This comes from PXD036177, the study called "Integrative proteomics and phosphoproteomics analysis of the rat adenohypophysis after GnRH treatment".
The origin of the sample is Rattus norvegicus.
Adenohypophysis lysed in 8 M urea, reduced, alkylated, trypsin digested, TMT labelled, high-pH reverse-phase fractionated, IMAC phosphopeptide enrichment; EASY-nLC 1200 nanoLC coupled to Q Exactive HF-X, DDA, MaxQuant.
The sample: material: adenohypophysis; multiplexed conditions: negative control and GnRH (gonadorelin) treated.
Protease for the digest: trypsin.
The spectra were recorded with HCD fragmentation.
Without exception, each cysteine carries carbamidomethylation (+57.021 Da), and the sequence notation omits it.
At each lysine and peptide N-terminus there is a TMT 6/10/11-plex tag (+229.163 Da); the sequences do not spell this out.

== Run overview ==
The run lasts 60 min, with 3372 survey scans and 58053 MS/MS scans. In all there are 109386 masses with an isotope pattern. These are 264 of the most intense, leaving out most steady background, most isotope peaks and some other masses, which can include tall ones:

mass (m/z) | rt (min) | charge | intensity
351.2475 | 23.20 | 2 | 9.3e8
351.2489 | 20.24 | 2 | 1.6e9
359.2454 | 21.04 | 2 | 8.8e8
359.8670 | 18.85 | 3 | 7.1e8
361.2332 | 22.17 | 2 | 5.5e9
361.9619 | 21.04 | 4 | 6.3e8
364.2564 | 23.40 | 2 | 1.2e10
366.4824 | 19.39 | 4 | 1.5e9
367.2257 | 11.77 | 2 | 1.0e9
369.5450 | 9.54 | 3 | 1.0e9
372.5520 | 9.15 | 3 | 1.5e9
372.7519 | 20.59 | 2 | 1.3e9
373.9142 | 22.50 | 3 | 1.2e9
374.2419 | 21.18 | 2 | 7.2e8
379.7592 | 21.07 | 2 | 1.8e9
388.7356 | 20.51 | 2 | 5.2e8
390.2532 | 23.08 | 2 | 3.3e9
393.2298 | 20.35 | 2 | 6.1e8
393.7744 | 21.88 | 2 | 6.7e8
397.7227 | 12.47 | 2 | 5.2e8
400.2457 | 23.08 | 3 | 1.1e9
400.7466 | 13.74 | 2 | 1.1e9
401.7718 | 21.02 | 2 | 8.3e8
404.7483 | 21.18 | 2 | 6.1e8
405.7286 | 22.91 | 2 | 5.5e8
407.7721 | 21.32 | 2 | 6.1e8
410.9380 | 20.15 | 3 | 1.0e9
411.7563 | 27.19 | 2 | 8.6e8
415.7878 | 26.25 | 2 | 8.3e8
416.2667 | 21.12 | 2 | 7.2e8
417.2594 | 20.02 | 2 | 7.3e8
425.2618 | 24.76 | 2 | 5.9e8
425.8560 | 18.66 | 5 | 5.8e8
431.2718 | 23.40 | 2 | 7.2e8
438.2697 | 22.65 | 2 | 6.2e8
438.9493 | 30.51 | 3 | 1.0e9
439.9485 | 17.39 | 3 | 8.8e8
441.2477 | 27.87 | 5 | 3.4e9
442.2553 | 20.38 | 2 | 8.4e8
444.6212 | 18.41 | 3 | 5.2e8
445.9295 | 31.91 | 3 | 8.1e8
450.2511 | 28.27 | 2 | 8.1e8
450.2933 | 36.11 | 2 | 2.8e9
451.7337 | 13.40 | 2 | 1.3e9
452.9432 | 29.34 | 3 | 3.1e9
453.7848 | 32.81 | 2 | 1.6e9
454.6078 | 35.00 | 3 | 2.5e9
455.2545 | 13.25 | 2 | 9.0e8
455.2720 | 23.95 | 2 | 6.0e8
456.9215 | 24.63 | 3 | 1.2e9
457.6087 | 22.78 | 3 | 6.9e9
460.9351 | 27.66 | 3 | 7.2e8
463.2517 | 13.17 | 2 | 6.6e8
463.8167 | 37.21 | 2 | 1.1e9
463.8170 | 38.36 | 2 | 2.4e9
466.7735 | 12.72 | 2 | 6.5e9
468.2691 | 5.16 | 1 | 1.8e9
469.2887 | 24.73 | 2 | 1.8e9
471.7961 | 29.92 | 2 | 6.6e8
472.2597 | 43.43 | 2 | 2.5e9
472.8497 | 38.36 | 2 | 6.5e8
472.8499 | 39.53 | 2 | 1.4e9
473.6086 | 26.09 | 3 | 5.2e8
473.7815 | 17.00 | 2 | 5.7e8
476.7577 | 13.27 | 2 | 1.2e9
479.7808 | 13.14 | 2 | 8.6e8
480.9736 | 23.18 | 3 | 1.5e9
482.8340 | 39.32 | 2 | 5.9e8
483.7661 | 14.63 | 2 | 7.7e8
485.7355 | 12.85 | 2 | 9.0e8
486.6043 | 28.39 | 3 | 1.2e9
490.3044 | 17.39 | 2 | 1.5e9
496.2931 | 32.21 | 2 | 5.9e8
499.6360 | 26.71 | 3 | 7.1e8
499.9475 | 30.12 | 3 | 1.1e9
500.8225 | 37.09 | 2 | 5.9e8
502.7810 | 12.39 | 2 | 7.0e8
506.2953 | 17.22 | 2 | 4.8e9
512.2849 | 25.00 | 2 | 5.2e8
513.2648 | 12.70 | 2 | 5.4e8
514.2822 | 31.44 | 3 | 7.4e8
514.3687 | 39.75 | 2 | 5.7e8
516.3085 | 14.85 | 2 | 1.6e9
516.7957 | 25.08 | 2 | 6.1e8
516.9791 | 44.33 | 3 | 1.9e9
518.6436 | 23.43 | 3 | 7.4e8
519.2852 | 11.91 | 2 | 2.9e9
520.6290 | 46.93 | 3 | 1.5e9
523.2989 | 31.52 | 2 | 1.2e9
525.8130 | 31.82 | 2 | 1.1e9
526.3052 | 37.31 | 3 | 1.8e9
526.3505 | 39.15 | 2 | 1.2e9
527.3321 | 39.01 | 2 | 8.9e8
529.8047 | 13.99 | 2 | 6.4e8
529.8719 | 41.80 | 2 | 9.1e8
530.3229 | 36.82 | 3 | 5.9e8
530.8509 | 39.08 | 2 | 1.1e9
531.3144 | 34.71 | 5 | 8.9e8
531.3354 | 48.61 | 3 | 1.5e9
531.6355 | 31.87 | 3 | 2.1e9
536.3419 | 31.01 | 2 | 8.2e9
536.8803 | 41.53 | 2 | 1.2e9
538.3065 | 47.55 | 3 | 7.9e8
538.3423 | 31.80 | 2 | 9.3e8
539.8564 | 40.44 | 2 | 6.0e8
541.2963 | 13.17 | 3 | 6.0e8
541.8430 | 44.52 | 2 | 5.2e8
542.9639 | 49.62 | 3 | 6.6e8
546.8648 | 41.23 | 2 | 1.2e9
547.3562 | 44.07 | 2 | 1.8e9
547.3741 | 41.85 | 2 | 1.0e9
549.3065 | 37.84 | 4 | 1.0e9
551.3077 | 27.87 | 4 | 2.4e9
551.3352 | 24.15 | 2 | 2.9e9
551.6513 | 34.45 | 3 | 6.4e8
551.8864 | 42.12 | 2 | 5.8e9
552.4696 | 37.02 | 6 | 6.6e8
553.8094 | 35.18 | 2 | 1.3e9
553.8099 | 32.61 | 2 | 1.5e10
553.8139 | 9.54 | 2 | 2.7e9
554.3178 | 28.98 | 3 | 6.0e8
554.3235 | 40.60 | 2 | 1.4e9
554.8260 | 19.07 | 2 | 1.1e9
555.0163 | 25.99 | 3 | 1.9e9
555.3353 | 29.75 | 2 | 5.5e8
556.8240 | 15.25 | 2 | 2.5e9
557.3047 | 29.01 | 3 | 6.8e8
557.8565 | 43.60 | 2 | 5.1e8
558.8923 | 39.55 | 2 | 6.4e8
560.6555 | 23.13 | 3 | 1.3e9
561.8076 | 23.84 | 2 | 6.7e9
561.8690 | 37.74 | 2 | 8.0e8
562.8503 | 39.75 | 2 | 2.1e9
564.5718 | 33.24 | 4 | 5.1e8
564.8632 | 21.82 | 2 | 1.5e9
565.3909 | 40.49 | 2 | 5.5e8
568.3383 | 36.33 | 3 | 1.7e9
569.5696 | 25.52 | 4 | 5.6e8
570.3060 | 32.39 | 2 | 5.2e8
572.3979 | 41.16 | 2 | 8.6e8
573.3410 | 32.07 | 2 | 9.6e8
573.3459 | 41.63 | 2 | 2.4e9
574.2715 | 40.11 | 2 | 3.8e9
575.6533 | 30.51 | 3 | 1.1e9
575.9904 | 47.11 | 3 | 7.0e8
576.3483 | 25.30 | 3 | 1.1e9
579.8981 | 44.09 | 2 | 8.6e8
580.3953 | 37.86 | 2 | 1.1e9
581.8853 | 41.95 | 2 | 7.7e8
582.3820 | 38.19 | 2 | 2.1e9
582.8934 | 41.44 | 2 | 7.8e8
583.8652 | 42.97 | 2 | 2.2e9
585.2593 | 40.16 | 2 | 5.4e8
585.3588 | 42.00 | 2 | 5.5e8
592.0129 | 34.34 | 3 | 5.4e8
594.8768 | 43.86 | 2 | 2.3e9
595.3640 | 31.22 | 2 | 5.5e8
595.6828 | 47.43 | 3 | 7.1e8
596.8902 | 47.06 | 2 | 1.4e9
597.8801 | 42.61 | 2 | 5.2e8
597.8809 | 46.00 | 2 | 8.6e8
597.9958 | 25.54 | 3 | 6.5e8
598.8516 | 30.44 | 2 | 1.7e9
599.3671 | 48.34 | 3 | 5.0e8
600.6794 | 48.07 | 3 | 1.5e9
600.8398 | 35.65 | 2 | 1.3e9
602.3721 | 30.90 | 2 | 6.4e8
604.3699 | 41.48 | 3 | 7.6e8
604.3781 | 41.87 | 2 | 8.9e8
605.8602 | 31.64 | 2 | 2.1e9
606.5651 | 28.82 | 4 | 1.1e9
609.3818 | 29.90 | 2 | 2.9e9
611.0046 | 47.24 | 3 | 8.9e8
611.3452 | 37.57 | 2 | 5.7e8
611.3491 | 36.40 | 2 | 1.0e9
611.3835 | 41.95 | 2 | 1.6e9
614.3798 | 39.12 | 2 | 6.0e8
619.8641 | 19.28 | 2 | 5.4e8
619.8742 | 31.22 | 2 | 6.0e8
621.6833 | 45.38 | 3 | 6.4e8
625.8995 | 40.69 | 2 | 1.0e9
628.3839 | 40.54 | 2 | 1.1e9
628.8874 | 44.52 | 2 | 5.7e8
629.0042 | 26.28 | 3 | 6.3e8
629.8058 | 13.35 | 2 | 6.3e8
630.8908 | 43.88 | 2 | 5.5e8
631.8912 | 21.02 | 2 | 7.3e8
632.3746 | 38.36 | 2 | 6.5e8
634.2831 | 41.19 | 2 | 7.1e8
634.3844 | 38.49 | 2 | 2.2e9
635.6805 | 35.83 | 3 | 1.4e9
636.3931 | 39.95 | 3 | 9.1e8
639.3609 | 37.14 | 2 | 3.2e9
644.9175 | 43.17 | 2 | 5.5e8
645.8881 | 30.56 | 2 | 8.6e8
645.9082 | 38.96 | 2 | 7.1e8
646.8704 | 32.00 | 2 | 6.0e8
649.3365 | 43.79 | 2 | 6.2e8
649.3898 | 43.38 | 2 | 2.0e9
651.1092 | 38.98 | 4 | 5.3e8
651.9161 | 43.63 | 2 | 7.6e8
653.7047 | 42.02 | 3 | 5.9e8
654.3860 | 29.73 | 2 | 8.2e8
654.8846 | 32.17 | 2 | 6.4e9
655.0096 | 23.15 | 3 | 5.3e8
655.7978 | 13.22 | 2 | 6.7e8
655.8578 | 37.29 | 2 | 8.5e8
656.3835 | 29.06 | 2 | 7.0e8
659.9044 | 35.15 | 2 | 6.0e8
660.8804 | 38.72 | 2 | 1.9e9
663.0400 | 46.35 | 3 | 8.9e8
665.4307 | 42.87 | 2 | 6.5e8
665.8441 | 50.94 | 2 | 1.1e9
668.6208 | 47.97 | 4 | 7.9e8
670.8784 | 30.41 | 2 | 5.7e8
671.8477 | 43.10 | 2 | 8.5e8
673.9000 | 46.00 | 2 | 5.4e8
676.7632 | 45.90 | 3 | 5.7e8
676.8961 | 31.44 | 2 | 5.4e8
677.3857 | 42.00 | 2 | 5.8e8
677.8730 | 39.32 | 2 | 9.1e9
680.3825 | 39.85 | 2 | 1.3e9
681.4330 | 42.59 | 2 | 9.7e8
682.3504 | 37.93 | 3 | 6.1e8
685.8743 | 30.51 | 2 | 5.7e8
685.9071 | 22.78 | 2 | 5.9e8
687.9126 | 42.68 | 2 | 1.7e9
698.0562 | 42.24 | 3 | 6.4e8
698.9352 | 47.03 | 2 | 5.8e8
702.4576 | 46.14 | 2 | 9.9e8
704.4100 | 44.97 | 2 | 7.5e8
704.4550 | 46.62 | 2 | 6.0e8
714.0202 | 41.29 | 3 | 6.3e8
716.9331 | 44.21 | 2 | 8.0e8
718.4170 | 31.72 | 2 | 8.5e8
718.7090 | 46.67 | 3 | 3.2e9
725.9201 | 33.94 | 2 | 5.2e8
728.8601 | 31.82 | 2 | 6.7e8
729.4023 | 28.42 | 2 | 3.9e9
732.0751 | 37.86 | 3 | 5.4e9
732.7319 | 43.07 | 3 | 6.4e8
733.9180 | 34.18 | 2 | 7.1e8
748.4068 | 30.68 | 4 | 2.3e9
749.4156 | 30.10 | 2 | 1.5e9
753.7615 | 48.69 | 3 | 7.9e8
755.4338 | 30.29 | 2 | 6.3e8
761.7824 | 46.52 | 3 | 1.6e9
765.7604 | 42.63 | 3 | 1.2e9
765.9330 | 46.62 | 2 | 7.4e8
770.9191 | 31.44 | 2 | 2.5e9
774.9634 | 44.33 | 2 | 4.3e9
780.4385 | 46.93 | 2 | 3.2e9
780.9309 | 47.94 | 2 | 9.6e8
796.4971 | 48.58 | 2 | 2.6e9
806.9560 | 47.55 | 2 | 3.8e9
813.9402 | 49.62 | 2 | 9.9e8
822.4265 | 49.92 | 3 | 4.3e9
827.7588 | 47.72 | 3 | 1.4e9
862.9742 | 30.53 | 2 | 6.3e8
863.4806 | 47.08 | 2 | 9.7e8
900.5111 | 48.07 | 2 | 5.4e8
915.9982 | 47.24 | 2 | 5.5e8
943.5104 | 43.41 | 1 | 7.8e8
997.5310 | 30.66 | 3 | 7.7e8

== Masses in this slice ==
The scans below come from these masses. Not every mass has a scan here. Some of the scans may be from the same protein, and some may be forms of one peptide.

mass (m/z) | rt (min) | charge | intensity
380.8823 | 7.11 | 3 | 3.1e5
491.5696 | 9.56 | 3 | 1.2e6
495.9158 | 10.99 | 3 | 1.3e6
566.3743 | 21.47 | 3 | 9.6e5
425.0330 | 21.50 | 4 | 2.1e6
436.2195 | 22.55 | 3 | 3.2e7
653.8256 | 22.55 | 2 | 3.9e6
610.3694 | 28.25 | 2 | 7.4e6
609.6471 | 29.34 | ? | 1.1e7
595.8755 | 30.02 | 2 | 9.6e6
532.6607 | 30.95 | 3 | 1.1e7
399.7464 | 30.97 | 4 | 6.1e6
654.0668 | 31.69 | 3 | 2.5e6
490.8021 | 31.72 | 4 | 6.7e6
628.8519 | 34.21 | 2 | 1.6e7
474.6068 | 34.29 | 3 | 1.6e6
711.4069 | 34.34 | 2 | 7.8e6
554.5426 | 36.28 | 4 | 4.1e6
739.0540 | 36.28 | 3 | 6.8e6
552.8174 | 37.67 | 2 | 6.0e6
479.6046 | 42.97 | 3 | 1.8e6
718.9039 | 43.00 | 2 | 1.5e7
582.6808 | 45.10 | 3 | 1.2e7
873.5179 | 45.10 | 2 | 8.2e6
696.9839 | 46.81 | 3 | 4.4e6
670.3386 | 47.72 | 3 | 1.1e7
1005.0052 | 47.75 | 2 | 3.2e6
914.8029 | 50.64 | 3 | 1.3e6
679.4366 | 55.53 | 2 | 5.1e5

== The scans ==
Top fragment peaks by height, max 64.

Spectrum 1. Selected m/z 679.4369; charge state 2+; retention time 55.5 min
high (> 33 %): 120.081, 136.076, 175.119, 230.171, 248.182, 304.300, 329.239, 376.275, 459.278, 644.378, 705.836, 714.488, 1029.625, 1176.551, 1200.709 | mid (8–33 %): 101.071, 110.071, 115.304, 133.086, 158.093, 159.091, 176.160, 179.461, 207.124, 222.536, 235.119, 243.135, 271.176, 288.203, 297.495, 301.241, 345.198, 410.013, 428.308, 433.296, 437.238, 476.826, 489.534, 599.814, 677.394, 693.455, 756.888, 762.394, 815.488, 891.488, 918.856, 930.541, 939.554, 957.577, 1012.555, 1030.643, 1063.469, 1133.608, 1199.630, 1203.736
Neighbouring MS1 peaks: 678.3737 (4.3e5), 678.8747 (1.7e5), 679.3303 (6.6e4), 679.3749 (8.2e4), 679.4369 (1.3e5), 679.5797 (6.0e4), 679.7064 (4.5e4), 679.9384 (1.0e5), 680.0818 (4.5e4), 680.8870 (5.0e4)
Annotated peaks: y1 at 175.119, tag ion at 230.171, b1 at 329.239, y9 at 1029.625, y6 at 714.488, b4 at 644.378, y2 at 288.203, b7 at 957.577, y2-NH3 at 271.176, b2 at 428.308, y1-NH3 at 158.093, a1 at 301.241
Assignment: VVTDLISLIR
Confidence: confident, 99%
Lower-ranked matches: none close

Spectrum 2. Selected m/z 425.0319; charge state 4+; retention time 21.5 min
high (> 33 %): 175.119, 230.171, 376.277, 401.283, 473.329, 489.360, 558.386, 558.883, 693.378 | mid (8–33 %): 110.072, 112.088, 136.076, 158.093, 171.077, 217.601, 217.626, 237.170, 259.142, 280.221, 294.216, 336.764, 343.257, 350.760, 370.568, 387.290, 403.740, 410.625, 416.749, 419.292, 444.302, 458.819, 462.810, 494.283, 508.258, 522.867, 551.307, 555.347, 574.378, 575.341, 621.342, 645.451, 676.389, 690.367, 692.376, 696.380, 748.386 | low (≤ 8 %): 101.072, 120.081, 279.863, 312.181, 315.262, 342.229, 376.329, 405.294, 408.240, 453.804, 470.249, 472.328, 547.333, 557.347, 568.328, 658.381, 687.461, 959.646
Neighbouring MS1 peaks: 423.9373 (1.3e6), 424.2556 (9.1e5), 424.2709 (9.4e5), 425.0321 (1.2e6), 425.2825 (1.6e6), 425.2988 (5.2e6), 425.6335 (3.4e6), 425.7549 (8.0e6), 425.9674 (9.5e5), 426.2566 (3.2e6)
Annotated peaks: y1 at 376.277, y2 at 489.360, tag ion at 230.171, b6 2+ at 555.347, immonium H at 110.072, b3 2+ at 419.292, b2 2+ at 350.760, b1 2+ at 294.216, y4 at 645.451, b6 3+ at 370.568, b4 2+ at 462.810, immonium Q at 101.072, y8-NH3 2+ at 547.333, y2-NH3 at 472.328, b3 3+ at 279.863, b4-H2O 2+ at 453.804
Assignment: KLHSQGVLK
Confidence: confident, 99%
Lower-ranked matches: none close

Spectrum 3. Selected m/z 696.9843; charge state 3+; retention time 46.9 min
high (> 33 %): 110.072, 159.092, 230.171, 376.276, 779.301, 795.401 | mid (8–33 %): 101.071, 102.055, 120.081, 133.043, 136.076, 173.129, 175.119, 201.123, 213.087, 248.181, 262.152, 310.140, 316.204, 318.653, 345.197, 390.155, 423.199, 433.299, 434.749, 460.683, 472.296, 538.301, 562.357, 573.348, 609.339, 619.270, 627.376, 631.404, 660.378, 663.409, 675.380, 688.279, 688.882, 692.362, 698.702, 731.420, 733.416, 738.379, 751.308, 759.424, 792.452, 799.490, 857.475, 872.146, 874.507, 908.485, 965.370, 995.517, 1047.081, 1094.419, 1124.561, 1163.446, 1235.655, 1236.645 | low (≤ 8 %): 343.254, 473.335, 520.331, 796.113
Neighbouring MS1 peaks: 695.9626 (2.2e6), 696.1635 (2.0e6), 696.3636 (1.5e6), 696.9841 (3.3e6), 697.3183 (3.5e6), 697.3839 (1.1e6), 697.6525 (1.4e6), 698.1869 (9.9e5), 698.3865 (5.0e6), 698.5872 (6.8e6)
Annotated peaks: immonium W at 159.092, y7 at 795.401, tag ion at 230.171, b4 at 779.301, y9 at 995.517, immonium Y at 136.076, y5 at 609.339, y1 at 175.119, b3 at 619.270, a4 at 751.308, y6 at 738.379, b7-H2O at 1163.446, y4 at 538.301, y8 at 908.485, immonium E at 102.055, y10 at 1124.561, b1 at 345.197, immonium C(cam) at 133.043, y2 at 262.152, b6 at 1094.419
Assignment: DCNCWESLGEAYLSR
Confidence: confident, 99%
Lower-ranked matches: none close

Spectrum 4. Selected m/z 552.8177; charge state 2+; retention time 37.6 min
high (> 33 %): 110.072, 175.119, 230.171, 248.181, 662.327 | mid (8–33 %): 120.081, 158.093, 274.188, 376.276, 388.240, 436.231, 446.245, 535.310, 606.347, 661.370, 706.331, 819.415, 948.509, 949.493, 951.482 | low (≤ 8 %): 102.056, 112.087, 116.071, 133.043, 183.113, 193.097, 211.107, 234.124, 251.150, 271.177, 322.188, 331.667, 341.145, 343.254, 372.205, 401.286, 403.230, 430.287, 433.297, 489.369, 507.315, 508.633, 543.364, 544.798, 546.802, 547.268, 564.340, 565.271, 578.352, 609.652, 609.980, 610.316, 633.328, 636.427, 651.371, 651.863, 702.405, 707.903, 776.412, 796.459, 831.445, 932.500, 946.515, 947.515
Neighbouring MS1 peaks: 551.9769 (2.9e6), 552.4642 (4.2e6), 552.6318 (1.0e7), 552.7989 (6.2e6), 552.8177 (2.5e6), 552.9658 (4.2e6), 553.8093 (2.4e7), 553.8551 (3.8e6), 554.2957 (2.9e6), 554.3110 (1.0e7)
Annotated peaks: tag ion at 230.171, y1 at 175.119, immonium F at 120.081, y2 at 274.188, y1-NH3 at 158.093, b5 at 831.445, b4 at 702.405, b1 at 343.254, y3 at 403.230, immonium E at 102.056, immonium R-NH3 at 112.087
Assignment: LFPDEVR
Confidence: unlikely, 35%
Lower-ranked matches: none close
Further peaks fit a co-eluting peptide: TDMELLR, charge 2, m/z 553.81; its peaks: y3 at 401.286, b2 at 446.245, y5 at 661.370, b4 at 706.331, b5 at 819.415, b6 at 932.500

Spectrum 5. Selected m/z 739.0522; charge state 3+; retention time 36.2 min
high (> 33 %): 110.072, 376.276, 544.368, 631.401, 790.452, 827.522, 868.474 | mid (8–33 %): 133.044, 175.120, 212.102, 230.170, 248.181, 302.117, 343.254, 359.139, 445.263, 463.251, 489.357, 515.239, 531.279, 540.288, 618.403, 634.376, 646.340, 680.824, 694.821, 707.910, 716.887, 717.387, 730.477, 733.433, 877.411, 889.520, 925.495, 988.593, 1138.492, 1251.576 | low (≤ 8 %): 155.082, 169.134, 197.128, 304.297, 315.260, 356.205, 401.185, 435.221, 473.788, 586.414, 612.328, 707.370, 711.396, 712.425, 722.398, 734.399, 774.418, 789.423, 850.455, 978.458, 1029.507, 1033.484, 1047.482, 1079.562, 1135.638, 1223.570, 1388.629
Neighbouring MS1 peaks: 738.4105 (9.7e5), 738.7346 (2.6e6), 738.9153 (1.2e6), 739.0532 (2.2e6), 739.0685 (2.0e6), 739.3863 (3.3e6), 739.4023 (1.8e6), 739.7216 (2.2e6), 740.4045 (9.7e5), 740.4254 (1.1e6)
Annotated peaks: y6 at 827.522, immonium H at 110.072, y1 at 376.276, y3 at 544.368, y4 at 631.401, b9 at 1251.576, tag ion at 230.170, b8 at 1138.492, b5 at 717.387, b10 2+ at 694.821, y5 at 730.477, b1 at 343.254, b4 at 646.340, immonium C(cam) at 133.044, b6 at 877.411, b7 at 978.458, y7-H2O 2+ at 473.788, a1 at 315.260, internal PV-CO at 169.134, b10 at 1388.629, internal PV at 197.128
Assignment: LMGDACTCLHPVSPAK
Confidence: confident, 99%
Lower-ranked matches: none close

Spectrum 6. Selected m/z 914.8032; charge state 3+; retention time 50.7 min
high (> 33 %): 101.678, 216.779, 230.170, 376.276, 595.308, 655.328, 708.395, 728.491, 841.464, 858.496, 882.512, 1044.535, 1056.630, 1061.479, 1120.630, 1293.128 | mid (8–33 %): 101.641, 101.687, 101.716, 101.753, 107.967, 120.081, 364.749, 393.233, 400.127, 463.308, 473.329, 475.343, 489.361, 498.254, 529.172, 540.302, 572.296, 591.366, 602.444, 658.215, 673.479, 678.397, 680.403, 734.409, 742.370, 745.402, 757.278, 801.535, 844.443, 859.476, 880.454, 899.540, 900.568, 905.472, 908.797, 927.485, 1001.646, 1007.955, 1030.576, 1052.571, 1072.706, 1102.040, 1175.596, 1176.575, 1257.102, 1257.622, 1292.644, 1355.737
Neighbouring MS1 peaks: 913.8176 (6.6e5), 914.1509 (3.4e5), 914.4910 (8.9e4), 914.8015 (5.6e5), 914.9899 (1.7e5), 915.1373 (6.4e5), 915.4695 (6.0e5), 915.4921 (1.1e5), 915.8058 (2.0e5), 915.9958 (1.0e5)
Annotated peaks: y1 at 376.276, tag ion at 230.170, b5 at 858.496, y4 at 591.366, p-NH3 3+ at 908.797, b10 at 1355.737, y7 at 880.454, y2 at 463.308, y5 at 678.397, b4 at 745.402
Assignment: LWSEIPSEIAIDDYDSSGASK isolated at M+1
Confidence: probable, 85%
Lower-ranked matches: none close

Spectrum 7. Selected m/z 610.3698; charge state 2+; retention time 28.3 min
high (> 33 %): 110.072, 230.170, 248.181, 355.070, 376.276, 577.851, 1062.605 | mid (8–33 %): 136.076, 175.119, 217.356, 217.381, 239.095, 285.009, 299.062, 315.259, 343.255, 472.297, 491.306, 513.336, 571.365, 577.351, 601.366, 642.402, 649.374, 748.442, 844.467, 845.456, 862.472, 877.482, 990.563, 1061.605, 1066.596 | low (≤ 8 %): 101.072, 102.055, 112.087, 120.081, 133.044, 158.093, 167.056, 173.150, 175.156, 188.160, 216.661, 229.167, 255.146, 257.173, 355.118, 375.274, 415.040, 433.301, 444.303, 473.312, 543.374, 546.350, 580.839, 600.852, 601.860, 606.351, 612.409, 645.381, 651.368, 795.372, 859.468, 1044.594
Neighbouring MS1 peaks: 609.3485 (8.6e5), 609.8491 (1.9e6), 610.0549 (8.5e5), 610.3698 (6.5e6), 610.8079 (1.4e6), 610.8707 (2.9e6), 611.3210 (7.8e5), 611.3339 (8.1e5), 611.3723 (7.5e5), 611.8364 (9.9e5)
Annotated peaks: tag ion at 230.170, y1 at 376.276, b6 at 844.467, b2 at 472.297, b1 at 343.255, y6 at 877.482, y4 at 649.374, y5 at 748.442, b3 at 571.365, a1 at 315.259, p-H2O 2+ at 601.366, b4 at 642.402, y2 at 491.306, a3 at 543.374, p-NH3 2+ at 601.860, immonium E at 102.055, a2 at 444.303, y6-H2O at 859.468
Assignment: LEVASDK
Confidence: confident, 99%
Lower-ranked matches: none close

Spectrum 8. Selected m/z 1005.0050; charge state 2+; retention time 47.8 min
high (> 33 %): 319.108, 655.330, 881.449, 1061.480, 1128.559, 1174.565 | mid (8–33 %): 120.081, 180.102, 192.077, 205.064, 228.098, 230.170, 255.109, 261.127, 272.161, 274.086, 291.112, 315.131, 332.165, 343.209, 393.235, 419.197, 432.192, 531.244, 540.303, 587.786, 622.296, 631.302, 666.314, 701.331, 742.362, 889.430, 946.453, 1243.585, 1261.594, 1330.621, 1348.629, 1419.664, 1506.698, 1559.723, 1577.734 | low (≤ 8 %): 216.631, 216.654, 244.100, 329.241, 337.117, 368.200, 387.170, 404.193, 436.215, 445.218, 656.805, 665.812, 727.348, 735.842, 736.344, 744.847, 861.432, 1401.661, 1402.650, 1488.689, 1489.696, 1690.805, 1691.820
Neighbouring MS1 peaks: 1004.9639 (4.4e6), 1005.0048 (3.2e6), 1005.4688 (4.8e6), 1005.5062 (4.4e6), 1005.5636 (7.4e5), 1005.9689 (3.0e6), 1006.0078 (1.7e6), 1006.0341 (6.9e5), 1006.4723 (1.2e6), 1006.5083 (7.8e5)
Annotated peaks: y8 at 881.449, b8 at 1128.559, y3 at 343.209, tag ion at 230.170, y12-H2O at 1419.664, immonium F at 120.081, b1 at 329.241
Assignment: VGGEFFFDPQPTDAPR
Confidence: possible, 60%
Lower-ranked matches: none close

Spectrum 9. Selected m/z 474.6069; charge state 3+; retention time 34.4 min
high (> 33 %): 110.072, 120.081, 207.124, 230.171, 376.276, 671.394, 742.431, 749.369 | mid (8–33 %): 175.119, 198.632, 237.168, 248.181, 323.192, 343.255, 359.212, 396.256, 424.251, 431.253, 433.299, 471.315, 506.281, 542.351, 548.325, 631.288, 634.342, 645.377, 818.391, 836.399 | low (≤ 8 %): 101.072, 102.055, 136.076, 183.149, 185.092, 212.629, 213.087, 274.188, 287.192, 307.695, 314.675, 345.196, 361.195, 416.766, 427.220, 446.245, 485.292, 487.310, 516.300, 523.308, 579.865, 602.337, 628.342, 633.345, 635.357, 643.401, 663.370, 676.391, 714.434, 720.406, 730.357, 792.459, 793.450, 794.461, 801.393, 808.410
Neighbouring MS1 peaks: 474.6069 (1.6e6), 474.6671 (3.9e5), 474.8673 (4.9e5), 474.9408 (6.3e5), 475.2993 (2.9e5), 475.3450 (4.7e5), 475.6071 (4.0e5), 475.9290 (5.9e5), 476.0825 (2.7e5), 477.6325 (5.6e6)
Annotated peaks: immonium F at 120.081, y1 at 376.276, tag ion at 230.171, b4 at 749.369, y2 2+ at 237.168, b5 at 836.399, b5-H2O at 818.391, b2 at 506.281, b1 at 359.212, b3 at 634.342, immonium E at 102.055, immonium Q at 101.072
Assignment: EFQDSIPK
Confidence: confident, 99%
Lower-ranked matches: none close

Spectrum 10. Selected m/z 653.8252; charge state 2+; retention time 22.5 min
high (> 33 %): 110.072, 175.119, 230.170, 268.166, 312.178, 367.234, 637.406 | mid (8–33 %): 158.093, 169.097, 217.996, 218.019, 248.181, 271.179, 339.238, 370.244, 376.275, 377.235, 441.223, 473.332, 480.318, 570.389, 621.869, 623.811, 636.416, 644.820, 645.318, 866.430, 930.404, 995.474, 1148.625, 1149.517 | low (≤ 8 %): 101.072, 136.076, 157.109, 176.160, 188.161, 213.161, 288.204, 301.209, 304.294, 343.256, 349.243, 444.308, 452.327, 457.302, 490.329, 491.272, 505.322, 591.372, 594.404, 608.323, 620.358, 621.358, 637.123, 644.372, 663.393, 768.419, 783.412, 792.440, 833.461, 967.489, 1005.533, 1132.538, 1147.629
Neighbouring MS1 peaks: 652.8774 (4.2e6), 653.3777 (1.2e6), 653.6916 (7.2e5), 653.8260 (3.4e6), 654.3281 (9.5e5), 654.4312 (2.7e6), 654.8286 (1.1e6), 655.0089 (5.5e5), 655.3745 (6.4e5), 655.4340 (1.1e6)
Annotated peaks: y1 at 175.119, tag ion at 230.170, y2 at 312.178, immonium H at 110.072, b5 at 866.430, y3 at 441.223, b6 at 995.474, p-NH3 2+ at 645.318, p-H2O 2+ at 644.820, b1 at 377.235, y7 at 930.404, y1-NH3 at 158.093, b7 at 1132.538, b2 at 490.329, b3 at 591.372, a1 at 349.243, y1-H2O at 157.109
Assignment: FLTCDEHR
Confidence: confident, 99%
Lower-ranked matches: none close

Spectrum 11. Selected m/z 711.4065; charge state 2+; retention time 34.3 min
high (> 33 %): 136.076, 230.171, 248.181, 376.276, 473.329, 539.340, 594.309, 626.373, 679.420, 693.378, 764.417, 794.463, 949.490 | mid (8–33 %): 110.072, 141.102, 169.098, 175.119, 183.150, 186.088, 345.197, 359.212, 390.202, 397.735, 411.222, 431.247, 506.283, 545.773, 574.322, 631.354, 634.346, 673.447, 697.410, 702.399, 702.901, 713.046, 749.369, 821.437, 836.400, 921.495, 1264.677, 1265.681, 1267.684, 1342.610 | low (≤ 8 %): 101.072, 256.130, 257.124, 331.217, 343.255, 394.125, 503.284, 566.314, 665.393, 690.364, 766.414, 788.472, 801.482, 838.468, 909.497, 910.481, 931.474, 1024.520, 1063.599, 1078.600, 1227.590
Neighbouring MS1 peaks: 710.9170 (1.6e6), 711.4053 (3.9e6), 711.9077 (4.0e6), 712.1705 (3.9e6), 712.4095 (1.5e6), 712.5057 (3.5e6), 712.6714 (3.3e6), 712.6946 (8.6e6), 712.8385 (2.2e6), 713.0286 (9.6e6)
The same neutral mass as scan 9, at another charge and at about the same time. The peaks in common include scan 9's b1, b2, b3, b4, b5 and y1.
Annotated peaks: y2 at 473.329, tag ion at 230.171, y1 at 376.276, b6 at 949.490, b4 at 749.369, y4 at 673.447, b1 at 359.212, b5 at 836.400, a6 at 921.495, p-H2O 2+ 13C at 702.901, p-H2O 2+ at 702.399, b2 at 506.283, b3 at 634.346, b6-H2O at 931.474, y7 at 1063.599, immonium Q at 101.072, a1 at 331.217, y5 at 788.472
Assignment: EFQDSIPK
Confidence: confident, 99%
Lower-ranked matches: none close

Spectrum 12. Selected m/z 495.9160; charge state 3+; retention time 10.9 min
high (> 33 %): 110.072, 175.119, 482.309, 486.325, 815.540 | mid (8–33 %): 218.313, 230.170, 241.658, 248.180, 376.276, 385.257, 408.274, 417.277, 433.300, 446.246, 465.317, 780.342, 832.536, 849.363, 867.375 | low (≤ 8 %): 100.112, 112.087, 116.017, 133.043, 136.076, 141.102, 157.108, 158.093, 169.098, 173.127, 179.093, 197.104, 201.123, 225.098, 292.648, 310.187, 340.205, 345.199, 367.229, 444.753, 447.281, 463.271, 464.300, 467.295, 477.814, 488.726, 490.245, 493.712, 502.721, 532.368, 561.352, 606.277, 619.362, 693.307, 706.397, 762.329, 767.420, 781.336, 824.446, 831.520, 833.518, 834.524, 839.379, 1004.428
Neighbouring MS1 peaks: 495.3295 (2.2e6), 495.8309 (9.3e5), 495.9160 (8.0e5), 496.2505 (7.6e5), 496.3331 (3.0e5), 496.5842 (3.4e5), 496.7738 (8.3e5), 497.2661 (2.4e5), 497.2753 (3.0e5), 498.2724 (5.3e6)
Annotated peaks: y4 at 482.309, immonium H at 110.072, y1 at 175.119, b6 at 867.375, y3 at 385.257, tag ion at 230.170, y4 2+ at 241.658, b6-H2O at 849.363, b5 at 780.342, b2 at 446.246, a6 at 839.379, b4 at 693.307, y5 at 619.362, y4-H2O at 464.300, y5 2+ at 310.187, y1-NH3 at 158.093, immonium R-NH3 at 112.087, b3 at 606.277, b5-H2O at 762.329, internal SH-CO at 197.104, b7-H2O 2+ at 493.712, b7 at 1004.428, y1-H2O at 157.108, y6 at 706.397, b7 2+ at 502.721, immonium C(cam) at 133.043, internal SH at 225.098, p-NH3 3+ at 490.245
Assignment: TDCSSSHPPIR
Confidence: confident, 99%
Lower-ranked matches: none close

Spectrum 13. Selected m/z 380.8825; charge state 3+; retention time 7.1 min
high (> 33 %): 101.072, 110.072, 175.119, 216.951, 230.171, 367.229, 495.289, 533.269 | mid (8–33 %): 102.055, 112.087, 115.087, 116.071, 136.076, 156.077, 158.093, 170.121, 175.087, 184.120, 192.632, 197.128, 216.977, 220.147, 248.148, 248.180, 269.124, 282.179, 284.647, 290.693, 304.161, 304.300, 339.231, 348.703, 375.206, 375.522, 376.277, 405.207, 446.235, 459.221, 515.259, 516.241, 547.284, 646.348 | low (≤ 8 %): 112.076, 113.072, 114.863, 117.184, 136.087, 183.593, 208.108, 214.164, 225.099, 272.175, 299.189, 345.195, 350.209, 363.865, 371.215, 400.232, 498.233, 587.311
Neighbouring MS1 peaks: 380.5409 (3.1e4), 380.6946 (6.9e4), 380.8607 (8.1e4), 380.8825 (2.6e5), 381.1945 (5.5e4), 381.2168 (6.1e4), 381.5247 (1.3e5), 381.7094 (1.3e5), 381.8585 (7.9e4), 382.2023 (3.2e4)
Annotated peaks: immonium H at 110.072, y1 at 175.119, b1 at 367.229, tag ion at 230.171, b2 at 495.289, y4 at 533.269, immonium Q at 101.072, y3 at 405.207, y4-NH3 at 516.241, y1-NH3 at 158.093, immonium R-NH3 at 112.087, b2 2+ at 248.148, y5 at 646.348, a1 at 339.231, p-NH3 3+ at 375.206, y4-H2O at 515.259, immonium E at 102.055, b1 2+ at 184.120, y2 at 304.161
Assignment: HQIQTER
Confidence: probable, 95%
Lower-ranked matches: none close

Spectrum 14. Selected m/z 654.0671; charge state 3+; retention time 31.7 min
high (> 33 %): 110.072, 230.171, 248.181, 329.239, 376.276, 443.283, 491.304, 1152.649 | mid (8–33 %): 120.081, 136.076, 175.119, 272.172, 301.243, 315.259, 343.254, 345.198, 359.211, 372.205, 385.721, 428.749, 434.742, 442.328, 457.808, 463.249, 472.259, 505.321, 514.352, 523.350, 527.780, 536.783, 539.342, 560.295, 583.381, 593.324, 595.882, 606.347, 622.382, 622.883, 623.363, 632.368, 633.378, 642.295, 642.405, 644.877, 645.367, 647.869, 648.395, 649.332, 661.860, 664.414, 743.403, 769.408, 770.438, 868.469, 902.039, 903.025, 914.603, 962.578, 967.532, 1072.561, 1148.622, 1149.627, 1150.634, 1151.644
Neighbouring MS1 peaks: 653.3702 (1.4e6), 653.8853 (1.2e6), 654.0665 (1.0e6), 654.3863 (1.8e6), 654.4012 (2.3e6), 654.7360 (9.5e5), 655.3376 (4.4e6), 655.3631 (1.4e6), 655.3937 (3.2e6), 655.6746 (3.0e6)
Annotated peaks: y1 at 376.276, tag ion at 230.171, immonium H at 110.072, b4 2+ at 457.808, y3 at 633.378, y2 at 505.321, y4 2+ at 385.721, b5 2+ at 514.352, b6 2+ at 595.882, y4 at 770.438, immonium Y at 136.076, b4 at 914.603, p-NH3 3+ at 648.395, b7 2+ at 664.414
Assignment: KLVDLYHQEK
Confidence: confident, 98%
Lower-ranked matches: none close

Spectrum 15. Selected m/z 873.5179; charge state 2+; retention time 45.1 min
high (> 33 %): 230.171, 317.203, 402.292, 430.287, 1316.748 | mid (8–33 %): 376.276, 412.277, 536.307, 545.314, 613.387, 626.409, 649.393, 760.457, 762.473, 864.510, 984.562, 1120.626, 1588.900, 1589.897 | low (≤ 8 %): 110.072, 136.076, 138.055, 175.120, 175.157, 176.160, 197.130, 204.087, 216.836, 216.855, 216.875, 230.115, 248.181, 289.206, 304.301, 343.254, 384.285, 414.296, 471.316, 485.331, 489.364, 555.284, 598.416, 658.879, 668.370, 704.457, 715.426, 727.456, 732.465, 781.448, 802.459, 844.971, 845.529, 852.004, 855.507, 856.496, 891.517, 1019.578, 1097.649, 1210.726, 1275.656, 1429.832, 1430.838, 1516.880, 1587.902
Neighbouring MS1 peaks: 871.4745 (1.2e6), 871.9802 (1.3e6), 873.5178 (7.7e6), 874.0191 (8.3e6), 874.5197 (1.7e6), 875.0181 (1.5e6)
Annotated peaks: b2 at 430.287, y9 at 1316.748, b1 at 317.203, tag ion at 230.171, a2 at 402.292, y2 at 536.307, y1 at 376.276, y7 at 1120.626, b4 at 626.409, y4 at 762.473, y3 at 649.393, b2-H2O at 412.277, p-H2O 2+ at 864.510, b7 at 984.562, y5 at 891.517, b8 at 1097.649, b5 at 727.456, y6 at 1019.578, b9 at 1210.726, y9 2+ at 658.879, a1 at 289.206, y10 13C at 1430.838, y10 2+ at 715.426, y10 at 1429.832, a4 at 598.416, internal TQ at 230.115, internal PV at 197.130
Assignment: SIPVTQELICK
Confidence: confident, 99%
Lower-ranked matches: none close

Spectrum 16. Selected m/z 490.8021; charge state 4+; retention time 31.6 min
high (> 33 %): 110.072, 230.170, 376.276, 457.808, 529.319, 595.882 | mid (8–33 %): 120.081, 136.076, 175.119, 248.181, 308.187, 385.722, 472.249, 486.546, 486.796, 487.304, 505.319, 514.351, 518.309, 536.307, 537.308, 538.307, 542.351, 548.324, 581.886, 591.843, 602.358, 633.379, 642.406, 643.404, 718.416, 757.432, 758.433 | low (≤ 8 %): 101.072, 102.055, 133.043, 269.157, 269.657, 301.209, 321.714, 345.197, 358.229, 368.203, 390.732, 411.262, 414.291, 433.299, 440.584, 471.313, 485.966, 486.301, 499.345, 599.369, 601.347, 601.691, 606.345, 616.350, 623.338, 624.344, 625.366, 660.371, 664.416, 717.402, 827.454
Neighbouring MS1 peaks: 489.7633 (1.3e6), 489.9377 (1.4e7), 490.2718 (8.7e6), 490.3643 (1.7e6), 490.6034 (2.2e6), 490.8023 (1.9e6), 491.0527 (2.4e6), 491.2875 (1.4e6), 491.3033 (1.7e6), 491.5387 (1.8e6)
Same neutral mass as scan 14, in a different charge state and at about the same time. Shared peaks include scan 14's b4 2+, b5 2+, b6 2+, b7 2+, y1, y2, y3 and y4 2+.
Annotated peaks: immonium H at 110.072, y1 at 376.276, b4 2+ at 457.808, tag ion at 230.170, b6 2+ at 595.882, b5 2+ at 514.351, y2 at 505.319, immonium Y at 136.076, y3 at 633.379, p-NH3 4+ 13C at 486.796, p-NH3 4+ at 486.546, y4 2+ at 385.722, y3-H2O 2+ at 308.187, y2-H2O at 487.304, y3-NH3 at 616.350, immonium Q at 101.072, p-H2O 4+ at 486.301, immonium E at 102.055, b7 2+ at 664.416, b8 3+ at 485.966
Assignment: KLVDLYHQEK
Confidence: confident, 99%
Lower-ranked matches: none close
Further peaks fit a co-eluting peptide: ALDLDSSCK, charge 3, m/z 489.60; its peaks: b2 at 414.291, b3 at 529.319, y2 at 536.307, y3 at 623.338, b4 at 642.406, b5 at 757.432

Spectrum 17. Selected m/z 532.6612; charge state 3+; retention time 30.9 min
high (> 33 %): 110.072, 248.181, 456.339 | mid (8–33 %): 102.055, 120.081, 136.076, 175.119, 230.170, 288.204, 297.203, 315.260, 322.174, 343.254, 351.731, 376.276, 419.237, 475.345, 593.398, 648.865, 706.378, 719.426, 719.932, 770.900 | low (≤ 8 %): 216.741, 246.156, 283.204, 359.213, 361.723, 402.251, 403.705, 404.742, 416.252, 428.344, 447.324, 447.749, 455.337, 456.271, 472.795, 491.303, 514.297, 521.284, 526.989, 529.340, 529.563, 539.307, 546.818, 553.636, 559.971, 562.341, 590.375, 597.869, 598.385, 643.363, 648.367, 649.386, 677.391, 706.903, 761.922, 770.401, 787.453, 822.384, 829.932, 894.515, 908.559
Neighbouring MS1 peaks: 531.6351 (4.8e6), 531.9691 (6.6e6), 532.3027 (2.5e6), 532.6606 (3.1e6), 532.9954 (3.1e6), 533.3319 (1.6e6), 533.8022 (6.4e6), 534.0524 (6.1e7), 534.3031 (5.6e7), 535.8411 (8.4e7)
Annotated peaks: immonium H at 110.072, tag ion at 230.170, b2 2+ at 351.731, immonium E at 102.055, y1 at 175.119, b5 2+ at 529.340, b6 2+ at 597.869, b3 2+ at 416.252, b4 2+ at 472.795, y8 at 894.515, p-NH3 3+ at 526.989, y4 at 402.251, y5 at 539.307
Assignment: KDELLHLGGR
Confidence: confident, 99%
Lower-ranked matches: none close

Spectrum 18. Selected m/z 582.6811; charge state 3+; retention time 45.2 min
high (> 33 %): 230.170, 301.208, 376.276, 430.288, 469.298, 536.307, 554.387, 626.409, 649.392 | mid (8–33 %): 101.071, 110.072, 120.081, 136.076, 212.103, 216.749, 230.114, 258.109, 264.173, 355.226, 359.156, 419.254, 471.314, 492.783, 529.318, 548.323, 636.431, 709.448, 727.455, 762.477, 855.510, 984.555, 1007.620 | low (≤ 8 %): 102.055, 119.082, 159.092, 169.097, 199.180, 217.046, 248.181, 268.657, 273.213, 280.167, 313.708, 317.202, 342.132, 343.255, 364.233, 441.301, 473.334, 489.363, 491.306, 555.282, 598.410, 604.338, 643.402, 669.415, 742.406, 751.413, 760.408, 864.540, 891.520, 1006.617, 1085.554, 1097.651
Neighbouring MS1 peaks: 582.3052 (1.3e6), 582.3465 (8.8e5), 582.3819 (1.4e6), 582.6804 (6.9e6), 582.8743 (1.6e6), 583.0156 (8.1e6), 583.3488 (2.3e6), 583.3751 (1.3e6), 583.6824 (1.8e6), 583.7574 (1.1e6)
The same neutral mass as scan 15, at another charge and at about the same time. Shared peaks include scan 15's b5, b7, b8, y1, y2, y3, y4 and y5.
Annotated peaks: y2 at 536.307, b4 at 626.409, y1 at 376.276, y3 at 649.392, b2 at 430.288, tag ion at 230.170, internal TQ at 230.114, b5 at 727.455, b7 at 984.555, y4 at 762.477, internal QE at 258.109, immonium Q at 101.071, internal TQE at 359.156, b6 at 855.510, internal TQ-H2O at 212.103, b5-H2O at 709.448, immonium E at 102.055, y2 2+ at 268.657, a4 at 598.410, y5 at 891.520, b1 at 317.202, b8 at 1097.651
Assignment: SIPVTQELICK
Confidence: confident, 99%
Lower-ranked matches: none close

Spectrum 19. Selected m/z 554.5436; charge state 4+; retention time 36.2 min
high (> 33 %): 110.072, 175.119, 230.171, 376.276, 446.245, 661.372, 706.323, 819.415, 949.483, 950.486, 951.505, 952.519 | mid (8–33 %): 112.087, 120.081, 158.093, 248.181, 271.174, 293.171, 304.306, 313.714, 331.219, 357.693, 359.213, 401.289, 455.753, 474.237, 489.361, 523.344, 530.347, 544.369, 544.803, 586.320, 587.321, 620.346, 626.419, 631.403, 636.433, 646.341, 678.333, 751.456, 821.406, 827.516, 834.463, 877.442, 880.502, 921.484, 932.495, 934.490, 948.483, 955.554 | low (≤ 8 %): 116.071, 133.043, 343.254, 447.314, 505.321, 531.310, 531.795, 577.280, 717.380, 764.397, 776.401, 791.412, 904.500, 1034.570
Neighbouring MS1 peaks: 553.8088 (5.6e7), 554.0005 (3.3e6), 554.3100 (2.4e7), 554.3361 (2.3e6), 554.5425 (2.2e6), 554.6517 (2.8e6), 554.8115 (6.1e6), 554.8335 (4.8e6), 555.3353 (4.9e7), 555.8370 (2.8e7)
Same neutral mass as scan 5, in a different charge state and at about the same time. The peaks in common include scan 5's b1, b4, b5, y1, y3, y4 and y6.
Annotated peaks: tag ion at 230.171, y1 at 376.276, immonium H at 110.072, y10-NH3 2+ at 661.372, b4 at 646.341, y6 at 827.516, y4 at 631.403, y3 at 544.369, y12-H2O 2+ at 776.401, b1 at 343.254, immonium C(cam) at 133.043, b3 at 531.310, y2 at 447.314, b5 at 717.380
Assignment: LMGDACTCLHPVSPAK
Confidence: confident, 99%
Lower-ranked matches: none close
Further peaks fit a co-eluting peptide: TDMELLR, charge 2, m/z 553.81; its peaks: y1 at 175.119, y3 at 401.289, b2 at 446.245, b4 at 706.323, b5 at 819.415, b6 at 932.495

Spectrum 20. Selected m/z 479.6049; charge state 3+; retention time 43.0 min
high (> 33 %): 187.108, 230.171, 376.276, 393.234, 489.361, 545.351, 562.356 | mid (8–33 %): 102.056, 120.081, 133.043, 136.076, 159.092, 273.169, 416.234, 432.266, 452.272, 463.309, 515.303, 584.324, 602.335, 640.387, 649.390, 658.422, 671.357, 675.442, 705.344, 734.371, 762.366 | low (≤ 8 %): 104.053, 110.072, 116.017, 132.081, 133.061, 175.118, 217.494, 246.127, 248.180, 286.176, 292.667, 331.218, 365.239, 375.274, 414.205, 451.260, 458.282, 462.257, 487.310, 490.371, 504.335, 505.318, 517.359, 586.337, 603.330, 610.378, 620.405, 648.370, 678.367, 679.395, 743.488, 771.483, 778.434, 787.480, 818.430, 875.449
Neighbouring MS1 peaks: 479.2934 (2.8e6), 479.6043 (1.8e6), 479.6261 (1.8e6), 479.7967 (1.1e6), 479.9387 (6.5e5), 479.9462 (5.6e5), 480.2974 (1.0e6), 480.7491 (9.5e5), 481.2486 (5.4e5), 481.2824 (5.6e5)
Annotated peaks: y1 at 376.276, y2 at 562.356, tag ion at 230.171, immonium C(cam) at 133.043, immonium W at 159.092, b5 at 762.366, b2 at 416.234, b3 at 515.303, b4-H2O at 584.324, b4 at 602.335, a5 at 734.371, y2-NH3 2+ at 273.169, y3 at 675.442, b6 at 875.449, a3 at 487.310
Assignment: ADVSCLWK
Confidence: confident, 99%
Lower-ranked matches: none close

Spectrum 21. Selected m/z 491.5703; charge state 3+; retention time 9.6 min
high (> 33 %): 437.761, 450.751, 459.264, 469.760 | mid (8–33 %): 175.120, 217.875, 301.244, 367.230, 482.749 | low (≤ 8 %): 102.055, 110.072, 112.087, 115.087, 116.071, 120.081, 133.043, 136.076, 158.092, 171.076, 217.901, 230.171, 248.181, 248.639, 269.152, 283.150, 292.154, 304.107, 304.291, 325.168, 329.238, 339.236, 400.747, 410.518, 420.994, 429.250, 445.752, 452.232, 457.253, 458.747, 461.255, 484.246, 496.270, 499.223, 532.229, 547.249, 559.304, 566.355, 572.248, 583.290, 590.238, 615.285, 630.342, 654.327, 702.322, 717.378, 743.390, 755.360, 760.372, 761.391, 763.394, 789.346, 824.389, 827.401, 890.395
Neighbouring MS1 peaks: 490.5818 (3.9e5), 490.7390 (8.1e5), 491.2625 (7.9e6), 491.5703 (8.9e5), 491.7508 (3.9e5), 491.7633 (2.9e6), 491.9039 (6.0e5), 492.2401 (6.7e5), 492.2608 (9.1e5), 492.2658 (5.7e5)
Annotated peaks: y1 at 175.120, b1 at 367.230, tag ion at 230.171, y5 at 702.322, y1-NH3 at 158.092, y6 at 789.346, y4 at 615.285, immonium R-NH3 at 112.087, immonium E at 102.055, y3 at 452.232, b2 at 496.270, y7 at 890.395, immonium Y at 136.076, b2 2+ at 248.639, b3-H2O 2+ at 283.150, immonium H at 110.072, b3 2+ at 292.154, a1 at 339.236
Assignment: HESTSSYNYR
Confidence: probable, 90%
Lower-ranked matches: none close

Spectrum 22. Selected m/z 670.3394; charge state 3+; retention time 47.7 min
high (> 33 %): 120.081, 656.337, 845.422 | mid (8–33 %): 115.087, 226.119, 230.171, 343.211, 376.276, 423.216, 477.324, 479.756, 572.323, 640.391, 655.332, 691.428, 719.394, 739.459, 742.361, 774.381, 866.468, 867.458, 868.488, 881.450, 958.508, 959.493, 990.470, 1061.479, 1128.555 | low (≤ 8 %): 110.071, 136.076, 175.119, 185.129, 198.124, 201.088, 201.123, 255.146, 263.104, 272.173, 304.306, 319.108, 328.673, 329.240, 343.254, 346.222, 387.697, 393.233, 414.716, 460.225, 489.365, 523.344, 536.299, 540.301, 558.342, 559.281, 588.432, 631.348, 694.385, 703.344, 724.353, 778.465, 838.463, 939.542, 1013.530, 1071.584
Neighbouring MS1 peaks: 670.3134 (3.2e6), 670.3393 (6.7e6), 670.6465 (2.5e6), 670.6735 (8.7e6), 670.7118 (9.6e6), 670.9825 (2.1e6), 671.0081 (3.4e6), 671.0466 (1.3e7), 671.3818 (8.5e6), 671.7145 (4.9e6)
Annotated peaks: immonium F at 120.081, y6 at 656.337, y8 at 881.450, b5 at 719.394, b8 at 1128.555, b4 at 572.323, tag ion at 230.171, b6 at 866.468, y3 at 343.211, a6 at 838.463, y1 at 175.119, b7 at 1013.530, y6 2+ at 328.673, y2-NH3 at 255.146, y5 at 559.281, y2 at 272.173, b1 at 329.240
Assignment: VGGEFFFDPQPTDAPR
Confidence: confident, 99%
Lower-ranked matches: none close
Further peaks fit a co-eluting peptide: AEGSEAALLAEVYTK, charge 3, m/z 670.71; its peaks: y1 at 376.276, y2 at 477.324, y3 at 640.391, b5 at 703.344, y4 at 739.459, b6 at 774.381, b7 at 845.422, y6 at 939.542, b8 at 958.508, b9 at 1071.584

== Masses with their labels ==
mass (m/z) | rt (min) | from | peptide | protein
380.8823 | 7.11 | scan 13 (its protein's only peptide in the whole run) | HQIQTER | Trim34 (rests on one peptide)
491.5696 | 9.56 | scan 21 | HESTSSYNYR | Itpr1
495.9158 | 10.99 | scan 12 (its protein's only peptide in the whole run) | TDCSSSHPPIR | Noct (rests on one peptide)
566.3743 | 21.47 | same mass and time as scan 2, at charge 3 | KLHSQGVLK | Tubgcp3
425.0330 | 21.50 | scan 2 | KLHSQGVLK | Tubgcp3
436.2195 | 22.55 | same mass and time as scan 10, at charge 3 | FLTCDEHR | Itpr1
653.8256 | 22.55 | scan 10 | FLTCDEHR | Itpr1
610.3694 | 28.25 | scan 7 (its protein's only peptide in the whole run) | LEVASDK | Hepacam2 (rests on one peptide)
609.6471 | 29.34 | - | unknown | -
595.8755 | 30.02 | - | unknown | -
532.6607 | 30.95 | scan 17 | KDELLHLGGR | Skic3
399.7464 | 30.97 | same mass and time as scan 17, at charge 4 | KDELLHLGGR | Skic3
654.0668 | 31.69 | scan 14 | KLVDLYHQEK | Skic3
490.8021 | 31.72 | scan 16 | KLVDLYHQEK | Skic3
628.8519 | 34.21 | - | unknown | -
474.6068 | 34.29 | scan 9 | EFQDSIPK | Tubgcp3
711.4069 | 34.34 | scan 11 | EFQDSIPK | Tubgcp3
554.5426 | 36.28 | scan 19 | LMGDACTCLHPVSPAK | Skic3
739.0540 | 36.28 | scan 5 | LMGDACTCLHPVSPAK | Skic3
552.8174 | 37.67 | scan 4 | LFPDEVR (only a guess) | Coil, if the peptide is right
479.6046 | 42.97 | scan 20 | ADVSCLWK | Skic3
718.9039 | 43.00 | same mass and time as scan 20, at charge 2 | ADVSCLWK | Skic3
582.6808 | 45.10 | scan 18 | SIPVTQELICK | Itpr1
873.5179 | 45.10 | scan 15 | SIPVTQELICK | Itpr1
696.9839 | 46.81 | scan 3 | DCNCWESLGEAYLSR | Skic3
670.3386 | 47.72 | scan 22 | VGGEFFFDPQPTDAPR | Oxnad1
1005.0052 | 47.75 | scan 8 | VGGEFFFDPQPTDAPR (uncertain) | Oxnad1, if the peptide is right
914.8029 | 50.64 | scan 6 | LWSEIPSEIAIDDYDSSGASK isolated at M+1 | Itpr1
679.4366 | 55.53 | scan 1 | VVTDLISLIR | Coil

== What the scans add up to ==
- Scans 2, 9 and 11: 2 peptides of Tubulin gamma complex component 3 (Tubgcp3, A0A8I6GLP6). These scans cover residues 80-88 and 863-870 of its 935 residues.
- Scans 3, 5, 14, 16, 17, 19 and 20: 5 peptides of SKI3 subunit of superkiller complex (Skic3, D3ZL50). These scans cover residues 121-130, 597-611, 711-734 and 755-764 of its 1563 residues.
- Scans 6, 10, 15, 18 and 21: 4 peptides of Inositol 1,4,5-trisphosphate-gated calcium channel ITPR1 (Itpr1, P29994). These scans cover residues 250-257, 644-654, 806-826 and 1165-1174 of its 2750 residues.